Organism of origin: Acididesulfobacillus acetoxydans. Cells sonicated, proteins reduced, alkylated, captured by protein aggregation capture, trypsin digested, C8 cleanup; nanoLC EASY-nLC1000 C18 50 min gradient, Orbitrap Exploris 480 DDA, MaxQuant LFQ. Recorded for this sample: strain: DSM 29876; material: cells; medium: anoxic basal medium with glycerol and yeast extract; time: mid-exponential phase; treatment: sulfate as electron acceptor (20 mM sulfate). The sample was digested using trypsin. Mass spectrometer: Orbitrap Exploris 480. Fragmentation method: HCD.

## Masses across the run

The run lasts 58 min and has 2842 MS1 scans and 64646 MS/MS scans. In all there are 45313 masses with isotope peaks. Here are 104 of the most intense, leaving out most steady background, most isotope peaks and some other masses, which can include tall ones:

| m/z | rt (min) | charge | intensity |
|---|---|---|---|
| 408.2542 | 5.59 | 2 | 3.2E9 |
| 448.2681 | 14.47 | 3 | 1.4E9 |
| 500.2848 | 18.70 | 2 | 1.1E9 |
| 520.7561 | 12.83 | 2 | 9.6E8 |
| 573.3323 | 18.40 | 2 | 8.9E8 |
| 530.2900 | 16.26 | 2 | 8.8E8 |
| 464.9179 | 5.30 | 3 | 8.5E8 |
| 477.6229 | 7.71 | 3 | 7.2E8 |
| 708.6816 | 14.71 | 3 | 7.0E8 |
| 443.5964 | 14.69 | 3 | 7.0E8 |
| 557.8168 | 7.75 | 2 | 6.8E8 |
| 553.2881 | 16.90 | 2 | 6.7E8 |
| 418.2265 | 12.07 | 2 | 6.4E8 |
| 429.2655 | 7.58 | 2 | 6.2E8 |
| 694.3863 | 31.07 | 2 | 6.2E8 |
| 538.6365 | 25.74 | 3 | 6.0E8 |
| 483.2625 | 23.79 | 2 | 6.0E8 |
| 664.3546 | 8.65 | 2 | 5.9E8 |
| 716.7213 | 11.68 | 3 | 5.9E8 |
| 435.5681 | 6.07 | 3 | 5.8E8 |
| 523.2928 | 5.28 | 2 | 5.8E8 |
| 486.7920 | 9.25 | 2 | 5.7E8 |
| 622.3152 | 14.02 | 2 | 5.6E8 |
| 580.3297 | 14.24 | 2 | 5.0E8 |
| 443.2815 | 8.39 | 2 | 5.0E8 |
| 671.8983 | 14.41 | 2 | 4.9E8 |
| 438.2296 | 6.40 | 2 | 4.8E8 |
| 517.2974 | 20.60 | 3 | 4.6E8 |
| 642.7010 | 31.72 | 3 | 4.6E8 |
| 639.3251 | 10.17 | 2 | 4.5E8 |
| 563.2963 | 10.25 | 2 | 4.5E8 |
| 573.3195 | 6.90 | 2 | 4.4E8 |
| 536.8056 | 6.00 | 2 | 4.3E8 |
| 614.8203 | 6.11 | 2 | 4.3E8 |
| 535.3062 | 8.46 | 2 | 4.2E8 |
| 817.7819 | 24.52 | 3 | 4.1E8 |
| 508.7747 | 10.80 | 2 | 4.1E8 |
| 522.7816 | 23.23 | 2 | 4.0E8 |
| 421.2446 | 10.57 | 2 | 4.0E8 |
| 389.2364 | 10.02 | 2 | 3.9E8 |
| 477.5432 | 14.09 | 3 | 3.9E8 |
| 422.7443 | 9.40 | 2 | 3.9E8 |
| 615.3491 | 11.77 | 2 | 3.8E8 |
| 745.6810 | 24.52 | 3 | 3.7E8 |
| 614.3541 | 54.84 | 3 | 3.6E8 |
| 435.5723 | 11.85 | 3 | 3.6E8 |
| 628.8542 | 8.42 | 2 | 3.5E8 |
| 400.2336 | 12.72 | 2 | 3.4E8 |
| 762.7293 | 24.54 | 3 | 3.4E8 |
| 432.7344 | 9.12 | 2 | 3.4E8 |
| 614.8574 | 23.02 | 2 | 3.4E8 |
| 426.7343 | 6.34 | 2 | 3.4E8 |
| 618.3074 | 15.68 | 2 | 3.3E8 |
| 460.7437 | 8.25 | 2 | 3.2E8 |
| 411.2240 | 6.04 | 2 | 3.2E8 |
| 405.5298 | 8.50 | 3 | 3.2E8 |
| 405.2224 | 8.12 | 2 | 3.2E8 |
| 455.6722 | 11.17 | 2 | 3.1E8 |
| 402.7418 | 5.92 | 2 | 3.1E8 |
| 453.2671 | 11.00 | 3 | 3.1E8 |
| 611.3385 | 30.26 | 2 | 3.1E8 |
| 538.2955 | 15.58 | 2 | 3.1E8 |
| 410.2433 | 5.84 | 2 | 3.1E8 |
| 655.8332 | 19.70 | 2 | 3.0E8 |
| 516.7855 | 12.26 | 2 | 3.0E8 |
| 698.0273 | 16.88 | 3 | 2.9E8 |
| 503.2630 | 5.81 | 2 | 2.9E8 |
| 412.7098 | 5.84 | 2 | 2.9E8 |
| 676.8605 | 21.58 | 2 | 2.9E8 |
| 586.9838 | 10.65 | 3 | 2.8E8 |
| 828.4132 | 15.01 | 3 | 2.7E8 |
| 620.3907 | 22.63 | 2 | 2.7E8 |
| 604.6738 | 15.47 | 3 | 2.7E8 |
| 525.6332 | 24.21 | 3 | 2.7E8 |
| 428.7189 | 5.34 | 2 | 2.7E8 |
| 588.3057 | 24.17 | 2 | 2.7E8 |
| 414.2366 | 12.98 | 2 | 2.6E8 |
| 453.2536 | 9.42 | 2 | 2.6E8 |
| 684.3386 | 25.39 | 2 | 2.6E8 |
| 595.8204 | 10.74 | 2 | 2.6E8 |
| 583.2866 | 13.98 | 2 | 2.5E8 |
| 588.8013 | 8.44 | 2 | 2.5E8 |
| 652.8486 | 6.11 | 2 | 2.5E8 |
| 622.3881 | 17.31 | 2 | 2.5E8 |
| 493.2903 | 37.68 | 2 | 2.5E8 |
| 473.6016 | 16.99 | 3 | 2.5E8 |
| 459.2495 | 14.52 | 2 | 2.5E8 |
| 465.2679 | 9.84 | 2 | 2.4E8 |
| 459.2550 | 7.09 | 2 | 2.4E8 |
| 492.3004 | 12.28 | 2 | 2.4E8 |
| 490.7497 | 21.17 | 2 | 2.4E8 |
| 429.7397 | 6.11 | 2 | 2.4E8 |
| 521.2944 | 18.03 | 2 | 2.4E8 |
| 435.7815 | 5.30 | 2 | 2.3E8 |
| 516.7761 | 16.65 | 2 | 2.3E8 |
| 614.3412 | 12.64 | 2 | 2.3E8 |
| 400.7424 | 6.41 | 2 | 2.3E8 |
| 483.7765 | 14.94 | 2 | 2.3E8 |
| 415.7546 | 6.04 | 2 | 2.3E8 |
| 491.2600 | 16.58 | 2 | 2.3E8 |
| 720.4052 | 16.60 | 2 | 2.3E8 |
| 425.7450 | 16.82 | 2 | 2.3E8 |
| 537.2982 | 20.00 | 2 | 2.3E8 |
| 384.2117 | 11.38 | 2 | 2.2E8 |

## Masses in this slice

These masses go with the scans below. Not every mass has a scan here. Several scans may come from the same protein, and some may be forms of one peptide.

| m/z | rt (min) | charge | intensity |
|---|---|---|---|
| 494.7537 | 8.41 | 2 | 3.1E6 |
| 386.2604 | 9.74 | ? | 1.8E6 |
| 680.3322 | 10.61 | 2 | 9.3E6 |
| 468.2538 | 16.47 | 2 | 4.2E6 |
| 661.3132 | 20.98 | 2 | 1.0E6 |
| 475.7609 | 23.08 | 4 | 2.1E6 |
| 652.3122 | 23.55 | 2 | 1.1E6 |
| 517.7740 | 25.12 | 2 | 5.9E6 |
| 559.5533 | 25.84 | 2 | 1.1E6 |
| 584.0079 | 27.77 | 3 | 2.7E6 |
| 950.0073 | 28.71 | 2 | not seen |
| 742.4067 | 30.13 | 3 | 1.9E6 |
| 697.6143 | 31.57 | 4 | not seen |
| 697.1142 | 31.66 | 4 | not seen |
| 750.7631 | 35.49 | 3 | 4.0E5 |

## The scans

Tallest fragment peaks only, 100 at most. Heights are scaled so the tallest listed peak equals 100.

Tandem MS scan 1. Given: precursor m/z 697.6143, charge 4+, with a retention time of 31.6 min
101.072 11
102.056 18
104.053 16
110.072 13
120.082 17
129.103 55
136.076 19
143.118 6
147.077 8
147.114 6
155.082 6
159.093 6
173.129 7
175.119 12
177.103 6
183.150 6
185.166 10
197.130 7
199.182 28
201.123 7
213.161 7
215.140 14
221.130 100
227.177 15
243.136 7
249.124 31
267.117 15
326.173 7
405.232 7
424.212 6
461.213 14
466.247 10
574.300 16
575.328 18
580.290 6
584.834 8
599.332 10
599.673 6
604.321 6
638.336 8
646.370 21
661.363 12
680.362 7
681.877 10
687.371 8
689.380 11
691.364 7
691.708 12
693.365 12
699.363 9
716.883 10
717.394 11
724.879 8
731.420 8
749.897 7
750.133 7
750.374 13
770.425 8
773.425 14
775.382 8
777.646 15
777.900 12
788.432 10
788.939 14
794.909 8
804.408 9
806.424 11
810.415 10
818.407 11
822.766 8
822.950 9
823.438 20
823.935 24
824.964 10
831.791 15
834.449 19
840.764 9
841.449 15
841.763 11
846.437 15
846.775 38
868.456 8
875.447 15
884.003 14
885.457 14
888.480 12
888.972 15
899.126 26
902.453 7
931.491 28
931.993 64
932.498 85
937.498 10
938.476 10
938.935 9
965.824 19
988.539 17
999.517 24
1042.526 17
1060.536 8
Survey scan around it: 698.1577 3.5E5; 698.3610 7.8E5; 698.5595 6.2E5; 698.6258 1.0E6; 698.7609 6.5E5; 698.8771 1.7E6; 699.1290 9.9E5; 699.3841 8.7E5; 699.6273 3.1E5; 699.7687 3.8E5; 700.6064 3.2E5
Potential peptides:
1) TFAELEHDAKVIKENEPGMAGIVMR as its M+2 isotope [good, 85%]
Source protein: Family 1 extracellular solute-binding protein (DEACI_1562, A0A8S0W7L6)
Marked peaks: immonium E 102.056; immonium M 104.053; immonium H 110.072; immonium F 120.082; y1 175.119; a2 221.130; b2 249.124; y3 405.232; y9^2 466.247; y5 575.328; y6 646.370; b14^2 806.424; y22^3 822.766; y8 834.449; y23^3 846.437; y23^3 M+1 846.775; y9 931.491; y9 M+1 932.498; y10-H2O 1042.526; y10 1060.536

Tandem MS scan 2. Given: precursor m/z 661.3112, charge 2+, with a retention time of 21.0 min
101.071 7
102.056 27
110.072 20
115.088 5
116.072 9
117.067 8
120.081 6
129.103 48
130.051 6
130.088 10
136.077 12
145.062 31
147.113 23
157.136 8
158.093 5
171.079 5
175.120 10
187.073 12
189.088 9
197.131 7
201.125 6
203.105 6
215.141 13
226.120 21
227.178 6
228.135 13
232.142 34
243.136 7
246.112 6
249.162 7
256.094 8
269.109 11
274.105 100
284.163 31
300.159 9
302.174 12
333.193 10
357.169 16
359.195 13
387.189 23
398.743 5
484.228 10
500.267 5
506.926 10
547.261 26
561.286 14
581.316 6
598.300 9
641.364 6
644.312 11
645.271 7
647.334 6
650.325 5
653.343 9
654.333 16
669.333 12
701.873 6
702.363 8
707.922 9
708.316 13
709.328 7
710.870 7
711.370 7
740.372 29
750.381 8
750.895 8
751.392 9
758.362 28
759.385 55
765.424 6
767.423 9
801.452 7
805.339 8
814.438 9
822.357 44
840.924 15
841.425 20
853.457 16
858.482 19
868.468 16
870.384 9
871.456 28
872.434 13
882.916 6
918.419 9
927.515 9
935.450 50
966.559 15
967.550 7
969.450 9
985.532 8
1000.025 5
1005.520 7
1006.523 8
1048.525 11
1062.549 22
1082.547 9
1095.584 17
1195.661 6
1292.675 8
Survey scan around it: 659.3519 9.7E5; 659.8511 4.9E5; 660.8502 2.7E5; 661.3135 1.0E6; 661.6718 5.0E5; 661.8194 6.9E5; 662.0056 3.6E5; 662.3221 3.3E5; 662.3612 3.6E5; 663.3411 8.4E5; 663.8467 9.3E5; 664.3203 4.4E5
Potential peptides:
1) SGEILNM[Oxidation]NNWK [good, 90%]
Source protein: Propeptide PepSY amd peptidase M4 (DEACI_1129, A0A8S0XAY7)
Marked peaks: immonium E 102.056; a2 117.067; y1-H2O 129.103; y1-NH3 130.088; b2 145.062; y1 147.113; a3 246.112; b3-H2O 256.094; b3 274.105; int(GEI) 300.159; y2 333.193; a4 359.195; b4 387.189; b5 500.267; y4 561.286; y5 708.316; y6-CH4SO 758.362; y6-NH3 805.339; y6 822.357; y7-NH3 918.419; y7 935.450; y8 1048.525
Probable co-eluting peptide: STIYPQMVGHTIAVHDGR (3+, m/z 661.34): y1 175.120; b2 189.088; y2 232.142; b3 302.174; y4 484.228; y6 654.333; y7 767.423; y8 868.468; y9 1005.520; y10 1062.549

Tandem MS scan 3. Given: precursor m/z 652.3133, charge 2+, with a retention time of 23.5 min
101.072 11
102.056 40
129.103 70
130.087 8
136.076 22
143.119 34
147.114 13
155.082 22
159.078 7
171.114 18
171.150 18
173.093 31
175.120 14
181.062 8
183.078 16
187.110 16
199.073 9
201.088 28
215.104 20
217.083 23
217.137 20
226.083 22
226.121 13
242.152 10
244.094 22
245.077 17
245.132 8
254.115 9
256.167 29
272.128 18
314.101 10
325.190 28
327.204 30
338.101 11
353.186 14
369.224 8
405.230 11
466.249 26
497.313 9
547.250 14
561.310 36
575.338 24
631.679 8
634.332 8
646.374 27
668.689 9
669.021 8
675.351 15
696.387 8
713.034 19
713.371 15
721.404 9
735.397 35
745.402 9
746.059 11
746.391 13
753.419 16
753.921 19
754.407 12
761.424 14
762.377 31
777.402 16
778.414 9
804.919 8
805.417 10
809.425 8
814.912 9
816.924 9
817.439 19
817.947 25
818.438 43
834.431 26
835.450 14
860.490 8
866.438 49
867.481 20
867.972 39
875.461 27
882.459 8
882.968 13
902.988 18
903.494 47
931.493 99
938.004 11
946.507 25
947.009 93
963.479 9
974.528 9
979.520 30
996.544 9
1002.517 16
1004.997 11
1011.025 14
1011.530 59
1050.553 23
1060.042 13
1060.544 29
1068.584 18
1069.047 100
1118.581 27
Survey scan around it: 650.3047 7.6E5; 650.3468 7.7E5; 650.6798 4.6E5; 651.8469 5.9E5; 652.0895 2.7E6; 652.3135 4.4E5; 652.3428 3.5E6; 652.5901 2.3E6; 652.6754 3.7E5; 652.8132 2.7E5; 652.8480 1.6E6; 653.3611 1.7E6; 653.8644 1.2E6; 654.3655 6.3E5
Potential peptides:
1) ENEPGMAGIVMR [firm, 99%]
Source protein: Family 1 extracellular solute-binding protein (DEACI_1562, A0A8S0W7L6)
Marked peaks: a1 102.056; y1 175.120; b2-H2O 226.083; b2 244.094; y3 405.230; y9^2 466.249; y5 575.338; y6 646.374; y8 834.431; y9 931.493; y10 1060.544
Probable co-eluting peptide: TGSIKPHTKFSGEVYVLSKEEGGR (4+, m/z 652.34): b2 159.078; y5 547.250; y6 675.351; b7 721.404; y7 762.377; y8 875.461; y9 974.528

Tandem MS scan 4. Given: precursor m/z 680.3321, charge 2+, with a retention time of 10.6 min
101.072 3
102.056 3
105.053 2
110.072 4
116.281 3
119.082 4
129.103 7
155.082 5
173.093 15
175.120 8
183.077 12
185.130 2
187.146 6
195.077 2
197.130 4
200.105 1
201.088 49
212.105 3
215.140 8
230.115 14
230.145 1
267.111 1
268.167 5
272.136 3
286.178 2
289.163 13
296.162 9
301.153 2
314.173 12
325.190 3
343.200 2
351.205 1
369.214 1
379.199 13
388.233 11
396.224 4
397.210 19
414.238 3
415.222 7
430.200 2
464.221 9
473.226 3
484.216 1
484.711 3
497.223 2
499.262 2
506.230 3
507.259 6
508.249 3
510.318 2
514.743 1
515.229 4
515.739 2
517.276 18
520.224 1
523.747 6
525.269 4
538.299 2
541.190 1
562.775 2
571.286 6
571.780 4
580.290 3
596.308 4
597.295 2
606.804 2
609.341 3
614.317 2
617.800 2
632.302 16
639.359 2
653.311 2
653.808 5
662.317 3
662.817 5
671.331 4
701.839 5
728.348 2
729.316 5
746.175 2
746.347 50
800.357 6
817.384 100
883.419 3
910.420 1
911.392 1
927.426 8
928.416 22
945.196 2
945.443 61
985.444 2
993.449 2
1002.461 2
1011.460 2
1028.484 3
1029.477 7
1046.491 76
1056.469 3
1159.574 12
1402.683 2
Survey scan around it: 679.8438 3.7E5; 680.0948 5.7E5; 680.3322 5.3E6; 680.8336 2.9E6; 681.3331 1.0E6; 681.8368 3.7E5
Potential peptides:
1) EALTQANDEVNR [firm, 99%]
Source protein: Family 1 extracellular solute-binding protein (DEACI_1562, A0A8S0W7L6)
Marked peaks: immonium Q 101.072; a1 102.056; a2 173.093; y1 175.120; b2-H2O 183.077; int(AL) 185.130; int(LT-CO) 187.146; int(LT-H2O) 197.130; int(QA) 200.105; b2 201.088; int(TQ-H2O) 212.105; int(LT) 215.140; int(TQ) 230.115; y2-NH3 272.136; a3 286.178; y2 289.163; b3-H2O 296.162; int(TQA) 301.153; b3 314.173; int(LTQ-H2O) 325.190; int(LTQ) 343.200; y3 388.233; b4-H2O 397.210; int(ALTQ) 414.238; b4 415.222; y8-H2O^2 464.221; y8^2 473.226; y4-H2O 499.262; y9-H2O^2 514.743; y4 517.276; y9^2 523.747; b5-H2O 525.269; y10-H2O^2 571.286; y10-NH3^2 571.780; y10^2 580.290; b6-H2O 596.308; b6-NH3 597.295; y11-H2O^2 606.804; b6 614.317; y5 632.302; prec-H2O^2 671.331; y6-NH3 729.316; y6 746.347; y7-NH3 800.357; y7 817.384; y8-H2O 927.426; y8-NH3 928.416; y8 945.443; y9-H2O 1028.484; y9 1046.491; y10 1159.574

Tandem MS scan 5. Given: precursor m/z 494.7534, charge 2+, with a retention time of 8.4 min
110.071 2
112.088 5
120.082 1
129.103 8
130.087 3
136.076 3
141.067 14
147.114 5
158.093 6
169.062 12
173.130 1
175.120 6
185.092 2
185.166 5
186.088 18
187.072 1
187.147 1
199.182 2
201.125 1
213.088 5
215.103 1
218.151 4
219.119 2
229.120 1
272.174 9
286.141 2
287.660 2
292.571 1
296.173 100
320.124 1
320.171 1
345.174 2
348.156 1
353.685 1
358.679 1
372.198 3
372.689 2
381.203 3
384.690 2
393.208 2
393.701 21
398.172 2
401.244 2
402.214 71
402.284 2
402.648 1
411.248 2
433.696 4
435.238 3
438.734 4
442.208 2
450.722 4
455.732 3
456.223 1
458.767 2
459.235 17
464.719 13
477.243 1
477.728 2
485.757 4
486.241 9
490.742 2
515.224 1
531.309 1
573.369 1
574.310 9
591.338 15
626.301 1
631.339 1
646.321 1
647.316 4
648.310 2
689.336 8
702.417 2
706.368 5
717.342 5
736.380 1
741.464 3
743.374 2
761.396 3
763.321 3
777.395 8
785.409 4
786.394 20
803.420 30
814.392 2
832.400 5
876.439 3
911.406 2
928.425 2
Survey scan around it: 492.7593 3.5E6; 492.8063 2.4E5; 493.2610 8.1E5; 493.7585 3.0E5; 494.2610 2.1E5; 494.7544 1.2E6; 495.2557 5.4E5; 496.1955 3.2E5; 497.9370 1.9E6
Potential peptides:
1) ANPDYRPR [firm, 99%]
Source protein: Family 1 extracellular solute-binding protein (DEACI_1562, A0A8S0W7L6)
Marked peaks: immonium R-NH3 112.088; immonium Y 136.076; a2 158.093; b2-NH3 169.062; y1 175.120; int(PD-CO) 185.092; b2 186.088; int(PD) 213.088; y2 272.174; y4-NH3^2 287.660; y4^2 296.173; int(YR) 320.171; y5-NH3^2 345.174; y5^2 353.685; y6-H2O^2 393.208; y6-NH3^2 393.701; b4 398.172; y6^2 402.214; y3-NH3 411.248; y7-NH3^2 450.722; y7^2 459.235; prec-NH3^2 486.241; y4-NH3 574.310; y4 591.338; y5-NH3 689.336; y5 706.368; b6 717.342; y6-H2O 785.409; y6-NH3 786.394; y6 803.420; b7 814.392

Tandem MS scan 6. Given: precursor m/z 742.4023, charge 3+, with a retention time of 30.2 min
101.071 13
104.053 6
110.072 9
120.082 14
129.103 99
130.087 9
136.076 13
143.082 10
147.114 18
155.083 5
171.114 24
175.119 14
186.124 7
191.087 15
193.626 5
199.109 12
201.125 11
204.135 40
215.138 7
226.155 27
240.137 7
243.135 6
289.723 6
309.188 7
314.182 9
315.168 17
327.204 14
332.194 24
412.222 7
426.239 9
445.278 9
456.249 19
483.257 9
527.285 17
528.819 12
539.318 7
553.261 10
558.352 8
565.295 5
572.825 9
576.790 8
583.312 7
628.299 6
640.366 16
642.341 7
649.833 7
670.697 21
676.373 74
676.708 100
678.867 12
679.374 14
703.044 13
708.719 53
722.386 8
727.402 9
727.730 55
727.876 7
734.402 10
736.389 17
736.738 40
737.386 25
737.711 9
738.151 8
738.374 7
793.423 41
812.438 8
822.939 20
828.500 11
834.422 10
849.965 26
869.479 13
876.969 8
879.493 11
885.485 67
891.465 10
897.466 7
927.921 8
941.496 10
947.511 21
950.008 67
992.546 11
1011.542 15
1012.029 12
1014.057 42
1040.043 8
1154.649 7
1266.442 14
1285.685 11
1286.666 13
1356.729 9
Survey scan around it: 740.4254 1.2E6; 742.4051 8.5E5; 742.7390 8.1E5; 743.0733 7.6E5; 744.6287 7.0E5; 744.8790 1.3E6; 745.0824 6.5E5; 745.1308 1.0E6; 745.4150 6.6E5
Potential peptides:
1) TPKEALTQANDEVNRILQGK [firm, 99%]
Source protein: Family 1 extracellular solute-binding protein (DEACI_1562, A0A8S0W7L6)
Marked peaks: immonium Q 101.071; y1-H2O 129.103; y1-NH3 130.087; y1 147.114; a2 171.114; y2-H2O 186.124; b2 199.109; y2 204.135; int(LT) 215.138; int(PK) 226.155; y3-H2O 314.182; y3-NH3 315.168; b3 327.204; y3 332.194; b8-H2O^2 426.239; y4 445.278; b4 456.249; b5 527.285; y9^2 528.819; int(PKEAL) 539.318; b11-NH3^2 576.790; b6 640.366; y18^3 676.373; y18^3 M+1 676.708; y12^2 678.867; y12^2 M+1 679.374; y19^3 708.719; prec-NH3^3 736.738; y14^2 793.423; y7 828.500; b15^2 834.422; y15^2 849.965; b8 869.479; y16-NH3^2 876.969; y16^2 885.485; y17-NH3^2 941.496; b17^2 947.511; y17^2 950.008; b18^2 1011.542; y18^2 1014.057; b19^2 1040.043; y11 1285.685; y12 1356.729

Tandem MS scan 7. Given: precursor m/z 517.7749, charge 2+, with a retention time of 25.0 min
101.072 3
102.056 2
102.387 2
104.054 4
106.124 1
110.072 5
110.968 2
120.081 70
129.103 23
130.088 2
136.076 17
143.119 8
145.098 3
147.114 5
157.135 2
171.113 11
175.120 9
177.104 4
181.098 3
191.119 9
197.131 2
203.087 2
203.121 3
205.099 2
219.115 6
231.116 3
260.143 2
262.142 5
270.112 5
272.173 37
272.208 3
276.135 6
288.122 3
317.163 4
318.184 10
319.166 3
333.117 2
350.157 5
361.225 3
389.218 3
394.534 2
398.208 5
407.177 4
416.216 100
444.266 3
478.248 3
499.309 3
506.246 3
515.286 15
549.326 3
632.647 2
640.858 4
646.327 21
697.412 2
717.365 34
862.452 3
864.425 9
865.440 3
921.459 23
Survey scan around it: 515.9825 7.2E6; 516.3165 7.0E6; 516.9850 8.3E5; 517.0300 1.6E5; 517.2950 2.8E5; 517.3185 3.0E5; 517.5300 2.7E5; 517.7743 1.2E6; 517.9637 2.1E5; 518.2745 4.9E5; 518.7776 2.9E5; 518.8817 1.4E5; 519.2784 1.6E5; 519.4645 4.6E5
Potential peptides:
1) LGFAMVPGDK [firm, 99%]
Source protein: Family 1 extracellular solute-binding protein (DEACI_1562, A0A8S0W7L6)
Marked peaks: immonium M 104.054; immonium F 120.081; y1-H2O 129.103; y1-NH3 130.088; a2 143.119; y1 147.114; b2 171.113; int(GF-CO) 177.104; int(FA-CO) 191.119; int(VP) 197.131; int(AM) 203.087; int(MV-CO) 203.121; int(GF) 205.099; int(FA) 219.115; int(MV) 231.116; y2 262.142; int(PGD) 270.112; int(GFA) 276.135; b3 318.184; y3 319.166; int(FAM) 350.157; a4 361.225; b4 389.218; y4-H2O 398.208; int(GFAM) 407.177; y4 416.216; y5 515.286; y6 646.327; y7 717.365; y8 864.425; y9 921.459

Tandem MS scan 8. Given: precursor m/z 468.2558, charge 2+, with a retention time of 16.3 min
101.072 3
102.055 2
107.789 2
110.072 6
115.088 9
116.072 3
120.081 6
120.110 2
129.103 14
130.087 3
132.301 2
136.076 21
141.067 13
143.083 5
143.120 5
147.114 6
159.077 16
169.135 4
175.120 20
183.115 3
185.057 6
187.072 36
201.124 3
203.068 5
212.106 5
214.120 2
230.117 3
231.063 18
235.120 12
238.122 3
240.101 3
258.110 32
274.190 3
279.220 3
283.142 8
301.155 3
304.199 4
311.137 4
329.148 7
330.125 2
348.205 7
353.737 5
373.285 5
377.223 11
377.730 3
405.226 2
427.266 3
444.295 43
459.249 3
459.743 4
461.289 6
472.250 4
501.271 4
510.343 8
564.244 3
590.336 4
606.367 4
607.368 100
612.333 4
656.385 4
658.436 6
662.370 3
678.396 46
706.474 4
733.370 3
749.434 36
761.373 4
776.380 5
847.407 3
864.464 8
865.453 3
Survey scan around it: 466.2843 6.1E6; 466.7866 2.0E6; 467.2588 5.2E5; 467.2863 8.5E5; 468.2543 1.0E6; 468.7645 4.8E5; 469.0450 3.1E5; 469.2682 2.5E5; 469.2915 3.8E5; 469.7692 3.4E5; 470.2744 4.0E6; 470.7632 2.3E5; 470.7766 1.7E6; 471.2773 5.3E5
Potential peptides:
1) ADAAYGLVR [firm, 99%]
Source protein: Propeptide PepSY amd peptidase M4 (DEACI_1129, A0A8S0XAY7)
Marked peaks: int(AA-CO) 115.088; immonium Y 136.076; int(AA) 143.083; a2 159.077; y1 175.120; b2 187.072; a3 230.117; b3-H2O 240.101; b3 258.110; y2 274.190; a4 301.155; b4-H2O 311.137; b4 329.148; y4-NH3 427.266; y4 444.295; prec-H2O^2 459.249; prec-NH3^2 459.743; y5-NH3 590.336; y6 678.396; y7 749.434; y8 864.464

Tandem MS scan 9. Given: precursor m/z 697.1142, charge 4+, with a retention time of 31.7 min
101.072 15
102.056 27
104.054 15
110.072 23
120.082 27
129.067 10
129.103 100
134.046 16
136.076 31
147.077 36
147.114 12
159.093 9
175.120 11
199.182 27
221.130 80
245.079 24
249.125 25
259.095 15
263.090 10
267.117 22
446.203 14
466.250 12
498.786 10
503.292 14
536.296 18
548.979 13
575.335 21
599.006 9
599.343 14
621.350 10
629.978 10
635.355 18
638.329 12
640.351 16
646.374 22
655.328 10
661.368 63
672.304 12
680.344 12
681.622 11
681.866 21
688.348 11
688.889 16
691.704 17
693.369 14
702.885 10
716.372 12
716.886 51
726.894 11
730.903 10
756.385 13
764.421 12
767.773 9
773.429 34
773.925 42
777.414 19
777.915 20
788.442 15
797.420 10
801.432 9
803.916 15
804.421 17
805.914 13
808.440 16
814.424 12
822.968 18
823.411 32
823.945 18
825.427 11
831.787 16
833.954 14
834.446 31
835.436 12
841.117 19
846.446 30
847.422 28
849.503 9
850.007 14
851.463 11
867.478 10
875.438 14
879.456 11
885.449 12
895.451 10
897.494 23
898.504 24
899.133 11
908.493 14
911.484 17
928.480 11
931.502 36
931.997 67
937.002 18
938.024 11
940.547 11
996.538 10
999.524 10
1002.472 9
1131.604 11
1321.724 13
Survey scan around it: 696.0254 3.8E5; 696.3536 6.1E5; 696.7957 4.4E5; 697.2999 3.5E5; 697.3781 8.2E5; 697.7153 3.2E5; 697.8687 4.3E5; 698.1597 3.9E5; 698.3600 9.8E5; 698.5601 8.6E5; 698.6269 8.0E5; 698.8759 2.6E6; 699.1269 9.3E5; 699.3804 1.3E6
Relative to scan 3, the neutral mass is about 1481.82 Da heavier. Shared peaks include that scan's y1, y5, y6, y8, y9 and y9^2.
Potential peptides:
1) TFAELEHDAKVIKENEPGMAGIVMR [good, 90%]
Source protein: Family 1 extracellular solute-binding protein (DEACI_1562, A0A8S0W7L6)
Marked peaks: immonium E 102.056; immonium M 104.054; immonium H 110.072; immonium F 120.082; y1 175.120; a2 221.130; b2 249.125; y9^2 466.250; y5 575.335; y6 646.374; y13^2 716.372; y7 777.414; b14-H2O^2 797.420; y8 834.446; y23^3 846.446; y24^3 895.451; y9 931.502

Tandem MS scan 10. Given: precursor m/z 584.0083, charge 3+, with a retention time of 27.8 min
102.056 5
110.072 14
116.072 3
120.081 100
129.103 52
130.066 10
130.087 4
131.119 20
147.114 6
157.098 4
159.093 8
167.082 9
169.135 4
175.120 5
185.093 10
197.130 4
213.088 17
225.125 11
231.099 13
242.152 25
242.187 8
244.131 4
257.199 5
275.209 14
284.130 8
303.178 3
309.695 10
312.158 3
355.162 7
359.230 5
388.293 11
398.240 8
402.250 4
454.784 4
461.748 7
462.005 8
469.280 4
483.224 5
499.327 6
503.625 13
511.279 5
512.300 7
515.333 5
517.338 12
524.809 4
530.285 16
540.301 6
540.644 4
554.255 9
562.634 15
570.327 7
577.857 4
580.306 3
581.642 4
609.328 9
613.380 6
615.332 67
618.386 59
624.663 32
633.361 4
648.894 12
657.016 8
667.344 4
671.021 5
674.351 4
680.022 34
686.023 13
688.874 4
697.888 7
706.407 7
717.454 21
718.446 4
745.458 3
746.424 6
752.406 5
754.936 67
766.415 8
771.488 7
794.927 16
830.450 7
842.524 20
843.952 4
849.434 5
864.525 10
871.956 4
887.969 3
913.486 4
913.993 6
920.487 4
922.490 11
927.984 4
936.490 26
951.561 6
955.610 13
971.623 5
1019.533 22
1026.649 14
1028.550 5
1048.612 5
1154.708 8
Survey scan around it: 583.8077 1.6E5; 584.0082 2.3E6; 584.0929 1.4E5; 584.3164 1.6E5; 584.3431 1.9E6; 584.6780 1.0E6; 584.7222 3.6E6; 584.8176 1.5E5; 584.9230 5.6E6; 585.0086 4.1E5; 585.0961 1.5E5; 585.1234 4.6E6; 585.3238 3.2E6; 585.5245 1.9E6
Potential peptides:
1) IQPDAAQAIAQKLVQR [firm, 99%]
Source protein: Propeptide PepSY amd peptidase M4 (DEACI_1129, A0A8S0XAY7)
Marked peaks: y1 175.120; b2-NH3 225.125; b2 242.152; y2 303.178; int(PDAA) 355.162; y3 402.250; int(PDAAQ) 483.224; y14^3 503.625; y4 515.333; y10^2 577.857; y11^2 613.380; y12^2 648.894; y13-NH3^2 697.888; y13^2 706.407; y14-NH3^2 746.424; y14^2 754.936; y6 771.488; y7 842.524; y8 955.610; y9 1026.649; y10 1154.708

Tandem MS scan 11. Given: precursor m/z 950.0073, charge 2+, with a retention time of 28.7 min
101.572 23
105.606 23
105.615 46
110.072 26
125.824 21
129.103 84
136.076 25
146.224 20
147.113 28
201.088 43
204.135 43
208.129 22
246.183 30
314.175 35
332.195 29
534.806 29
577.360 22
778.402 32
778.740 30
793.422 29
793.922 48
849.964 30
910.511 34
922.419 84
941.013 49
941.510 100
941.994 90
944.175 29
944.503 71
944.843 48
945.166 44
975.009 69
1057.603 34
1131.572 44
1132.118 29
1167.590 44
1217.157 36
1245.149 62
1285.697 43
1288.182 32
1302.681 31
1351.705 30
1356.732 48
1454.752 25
Against scan 6, the neutral mass is about 326.19 Da lighter. Recurring here: scan 6's y1, y2, y3, y11, y12, y14^2 and y15^2. Shifted by that mass: scan 6's b6 to 314.175 (b3 here).
Potential peptides:
1) EALTQANDEVNRILQGK [firm, 99%]
Source protein: Family 1 extracellular solute-binding protein (DEACI_1562, A0A8S0W7L6)
Marked peaks: y1-H2O 129.103; y1 147.113; b2 201.088; y2 204.135; b3 314.175; y3 332.195; y14^2 793.422; y14^2 M+1 793.922; y15^2 849.964; prec-H2O^2 941.013; prec-H2O^2 M+1 941.510; y11 1285.697; y12 1356.732; b13 1454.752

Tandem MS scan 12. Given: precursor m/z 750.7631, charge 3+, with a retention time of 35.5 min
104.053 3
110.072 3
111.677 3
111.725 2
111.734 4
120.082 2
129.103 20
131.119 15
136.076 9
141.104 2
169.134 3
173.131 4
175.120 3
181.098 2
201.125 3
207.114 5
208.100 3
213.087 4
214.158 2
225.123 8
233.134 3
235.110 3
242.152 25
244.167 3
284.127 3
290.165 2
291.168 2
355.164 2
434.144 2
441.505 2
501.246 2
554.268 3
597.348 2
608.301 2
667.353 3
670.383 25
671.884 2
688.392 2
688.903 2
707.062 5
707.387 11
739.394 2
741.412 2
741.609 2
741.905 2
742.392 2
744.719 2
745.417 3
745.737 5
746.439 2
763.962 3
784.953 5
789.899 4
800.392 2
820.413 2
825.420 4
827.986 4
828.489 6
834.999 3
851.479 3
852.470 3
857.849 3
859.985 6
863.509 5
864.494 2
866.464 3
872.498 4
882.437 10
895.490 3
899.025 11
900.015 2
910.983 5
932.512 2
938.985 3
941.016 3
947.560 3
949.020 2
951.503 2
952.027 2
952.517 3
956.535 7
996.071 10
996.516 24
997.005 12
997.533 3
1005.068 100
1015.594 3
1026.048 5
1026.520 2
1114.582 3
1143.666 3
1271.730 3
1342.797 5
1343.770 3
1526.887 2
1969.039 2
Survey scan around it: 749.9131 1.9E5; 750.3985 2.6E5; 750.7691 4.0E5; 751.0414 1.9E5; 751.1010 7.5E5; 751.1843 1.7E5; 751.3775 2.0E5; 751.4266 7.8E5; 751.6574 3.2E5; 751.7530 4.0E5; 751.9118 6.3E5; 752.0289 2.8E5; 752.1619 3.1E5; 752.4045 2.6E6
Against scan 10, this peptide measures about 500.26 Da heavier. The peaks in common include scan 10's b2. Moved by the same mass, divided by the ion's charge: that scan's y4 to 1015.594 (y9 here), y6 to 1271.730 (y11 here), y7 to 1342.797 (y12 here), y9 to 1526.887 (y14 here), y10^2 to 827.986 (y15^2 here).
Potential peptides:
1) IQPDAAQAIAQKLVQRLDGSK [firm, 99%]
Source protein: Propeptide PepSY amd peptidase M4 (DEACI_1129, A0A8S0XAY7)
Marked peaks: y1-H2O 129.103; a2 214.158; b2-NH3 225.123; b2 242.152; int(PDA) 284.127; y3 291.168; int(PDAA) 355.164; y19^3 670.383; y12^2 671.884; y14^2 763.962; y15^2 827.986; y15^2 M+1 828.489; y16^2 863.509; y17^2 899.025; y18^2 956.535; y19-H2O^2 996.071; y19^2 1005.068; y9 1015.594; y10 1143.666; y11 1271.730; y12 1342.797; y14 1526.887

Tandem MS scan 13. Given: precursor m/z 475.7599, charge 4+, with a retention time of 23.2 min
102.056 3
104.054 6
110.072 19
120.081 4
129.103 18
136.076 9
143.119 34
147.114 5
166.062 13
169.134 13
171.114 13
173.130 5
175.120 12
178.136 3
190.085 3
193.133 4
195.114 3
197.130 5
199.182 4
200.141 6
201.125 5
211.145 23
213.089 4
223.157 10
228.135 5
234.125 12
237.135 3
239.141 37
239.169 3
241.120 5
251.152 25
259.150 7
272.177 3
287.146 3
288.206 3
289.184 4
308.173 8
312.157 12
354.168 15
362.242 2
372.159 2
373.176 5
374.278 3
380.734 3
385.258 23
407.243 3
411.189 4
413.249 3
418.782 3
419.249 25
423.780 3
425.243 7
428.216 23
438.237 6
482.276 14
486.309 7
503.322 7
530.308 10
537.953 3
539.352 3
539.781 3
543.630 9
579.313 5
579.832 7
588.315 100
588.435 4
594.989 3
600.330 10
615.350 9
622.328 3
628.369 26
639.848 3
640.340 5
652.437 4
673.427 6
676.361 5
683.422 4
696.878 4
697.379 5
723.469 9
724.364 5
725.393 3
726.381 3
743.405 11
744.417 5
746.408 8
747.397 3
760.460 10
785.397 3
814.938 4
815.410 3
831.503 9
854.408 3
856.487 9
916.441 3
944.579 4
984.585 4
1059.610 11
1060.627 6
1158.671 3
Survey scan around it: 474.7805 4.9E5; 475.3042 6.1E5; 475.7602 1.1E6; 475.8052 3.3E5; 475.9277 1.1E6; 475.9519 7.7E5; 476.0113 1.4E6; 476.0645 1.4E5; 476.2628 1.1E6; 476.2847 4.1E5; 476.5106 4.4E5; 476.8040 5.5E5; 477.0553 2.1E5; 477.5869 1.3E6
Potential peptides:
1) TGIHVNYMKLQETPLR [firm, 99%]
Source protein: Family 1 extracellular solute-binding protein (DEACI_1562, A0A8S0W7L6)
Marked peaks: immonium E 102.056; immonium M 104.054; immonium H 110.072; immonium Y 136.076; y1 175.120; y3^2 193.133; y2 288.206; y5^2 308.173; y3 385.258; int(GIHV) 407.243; y4 486.309; y13^3 543.630; b10^2 579.313; y15^3 600.330; y5 615.350; b6 622.328; y10^2 639.848; y11^2 696.878; y11^2 M+1 697.379; y6-H2O 725.393; y6-NH3 726.381; y6 743.405; y12^2 746.408; b7 785.397; y13^2 814.938; y7 856.487; b8 916.441; y8 984.585
Probable co-eluting peptide: AVPVDLASGIEKVK (3+, m/z 475.95): y1 147.114; b2 171.114; y3 374.278; y4 503.322; y6 673.427; y7 760.460; y8 831.503; y9 944.579; y10 1059.610

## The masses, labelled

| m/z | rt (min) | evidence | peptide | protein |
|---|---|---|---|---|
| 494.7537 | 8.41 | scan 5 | ANPDYRPR | Family 1 extracellular solute-binding protein (A0A8S0W7L6) |
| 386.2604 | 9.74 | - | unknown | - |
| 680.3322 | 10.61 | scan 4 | EALTQANDEVNR | Family 1 extracellular solute-binding protein (A0A8S0W7L6) |
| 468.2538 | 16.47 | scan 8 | ADAAYGLVR | Propeptide PepSY amd peptidase M4 (A0A8S0XAY7) |
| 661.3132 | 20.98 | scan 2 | SGEILNM[Oxidation]NNWK | Propeptide PepSY amd peptidase M4 (A0A8S0XAY7) |
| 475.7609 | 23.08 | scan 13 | TGIHVNYMKLQETPLR | Family 1 extracellular solute-binding protein (A0A8S0W7L6) |
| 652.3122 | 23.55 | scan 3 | ENEPGMAGIVMR | Family 1 extracellular solute-binding protein (A0A8S0W7L6) |
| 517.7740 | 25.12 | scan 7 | LGFAMVPGDK | Family 1 extracellular solute-binding protein (A0A8S0W7L6) |
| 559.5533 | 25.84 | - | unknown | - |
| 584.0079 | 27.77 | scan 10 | IQPDAAQAIAQKLVQR | Propeptide PepSY amd peptidase M4 (A0A8S0XAY7) |
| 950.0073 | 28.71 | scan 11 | EALTQANDEVNRILQGK | Family 1 extracellular solute-binding protein (A0A8S0W7L6) |
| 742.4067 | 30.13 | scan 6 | TPKEALTQANDEVNRILQGK | Family 1 extracellular solute-binding protein (A0A8S0W7L6) |
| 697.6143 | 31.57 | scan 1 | TFAELEHDAKVIKENEPGMAGIVMR as its M+2 isotope | Family 1 extracellular solute-binding protein (A0A8S0W7L6) |
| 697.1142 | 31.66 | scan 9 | TFAELEHDAKVIKENEPGMAGIVMR | Family 1 extracellular solute-binding protein (A0A8S0W7L6) |
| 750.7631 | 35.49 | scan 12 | IQPDAAQAIAQKLVQRLDGSK | Propeptide PepSY amd peptidase M4 (A0A8S0XAY7) |

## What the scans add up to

- Scans 1, 3, 4, 5, 6, 7, 9, 11 and 13: 8 peptides of Family 1 extracellular solute-binding protein (DEACI_1562, A0A8S0W7L6). These scans cover residues 70-85, 179-203, 302-311, 385-392 and 416-435 of its 435 residues.
- Scans 2, 8, 10 and 12: 4 peptides of Propeptide PepSY amd peptidase M4 (DEACI_1129, A0A8S0XAY7). These scans cover residues 121-131, 145-165 and 745-753 of its 762 residues.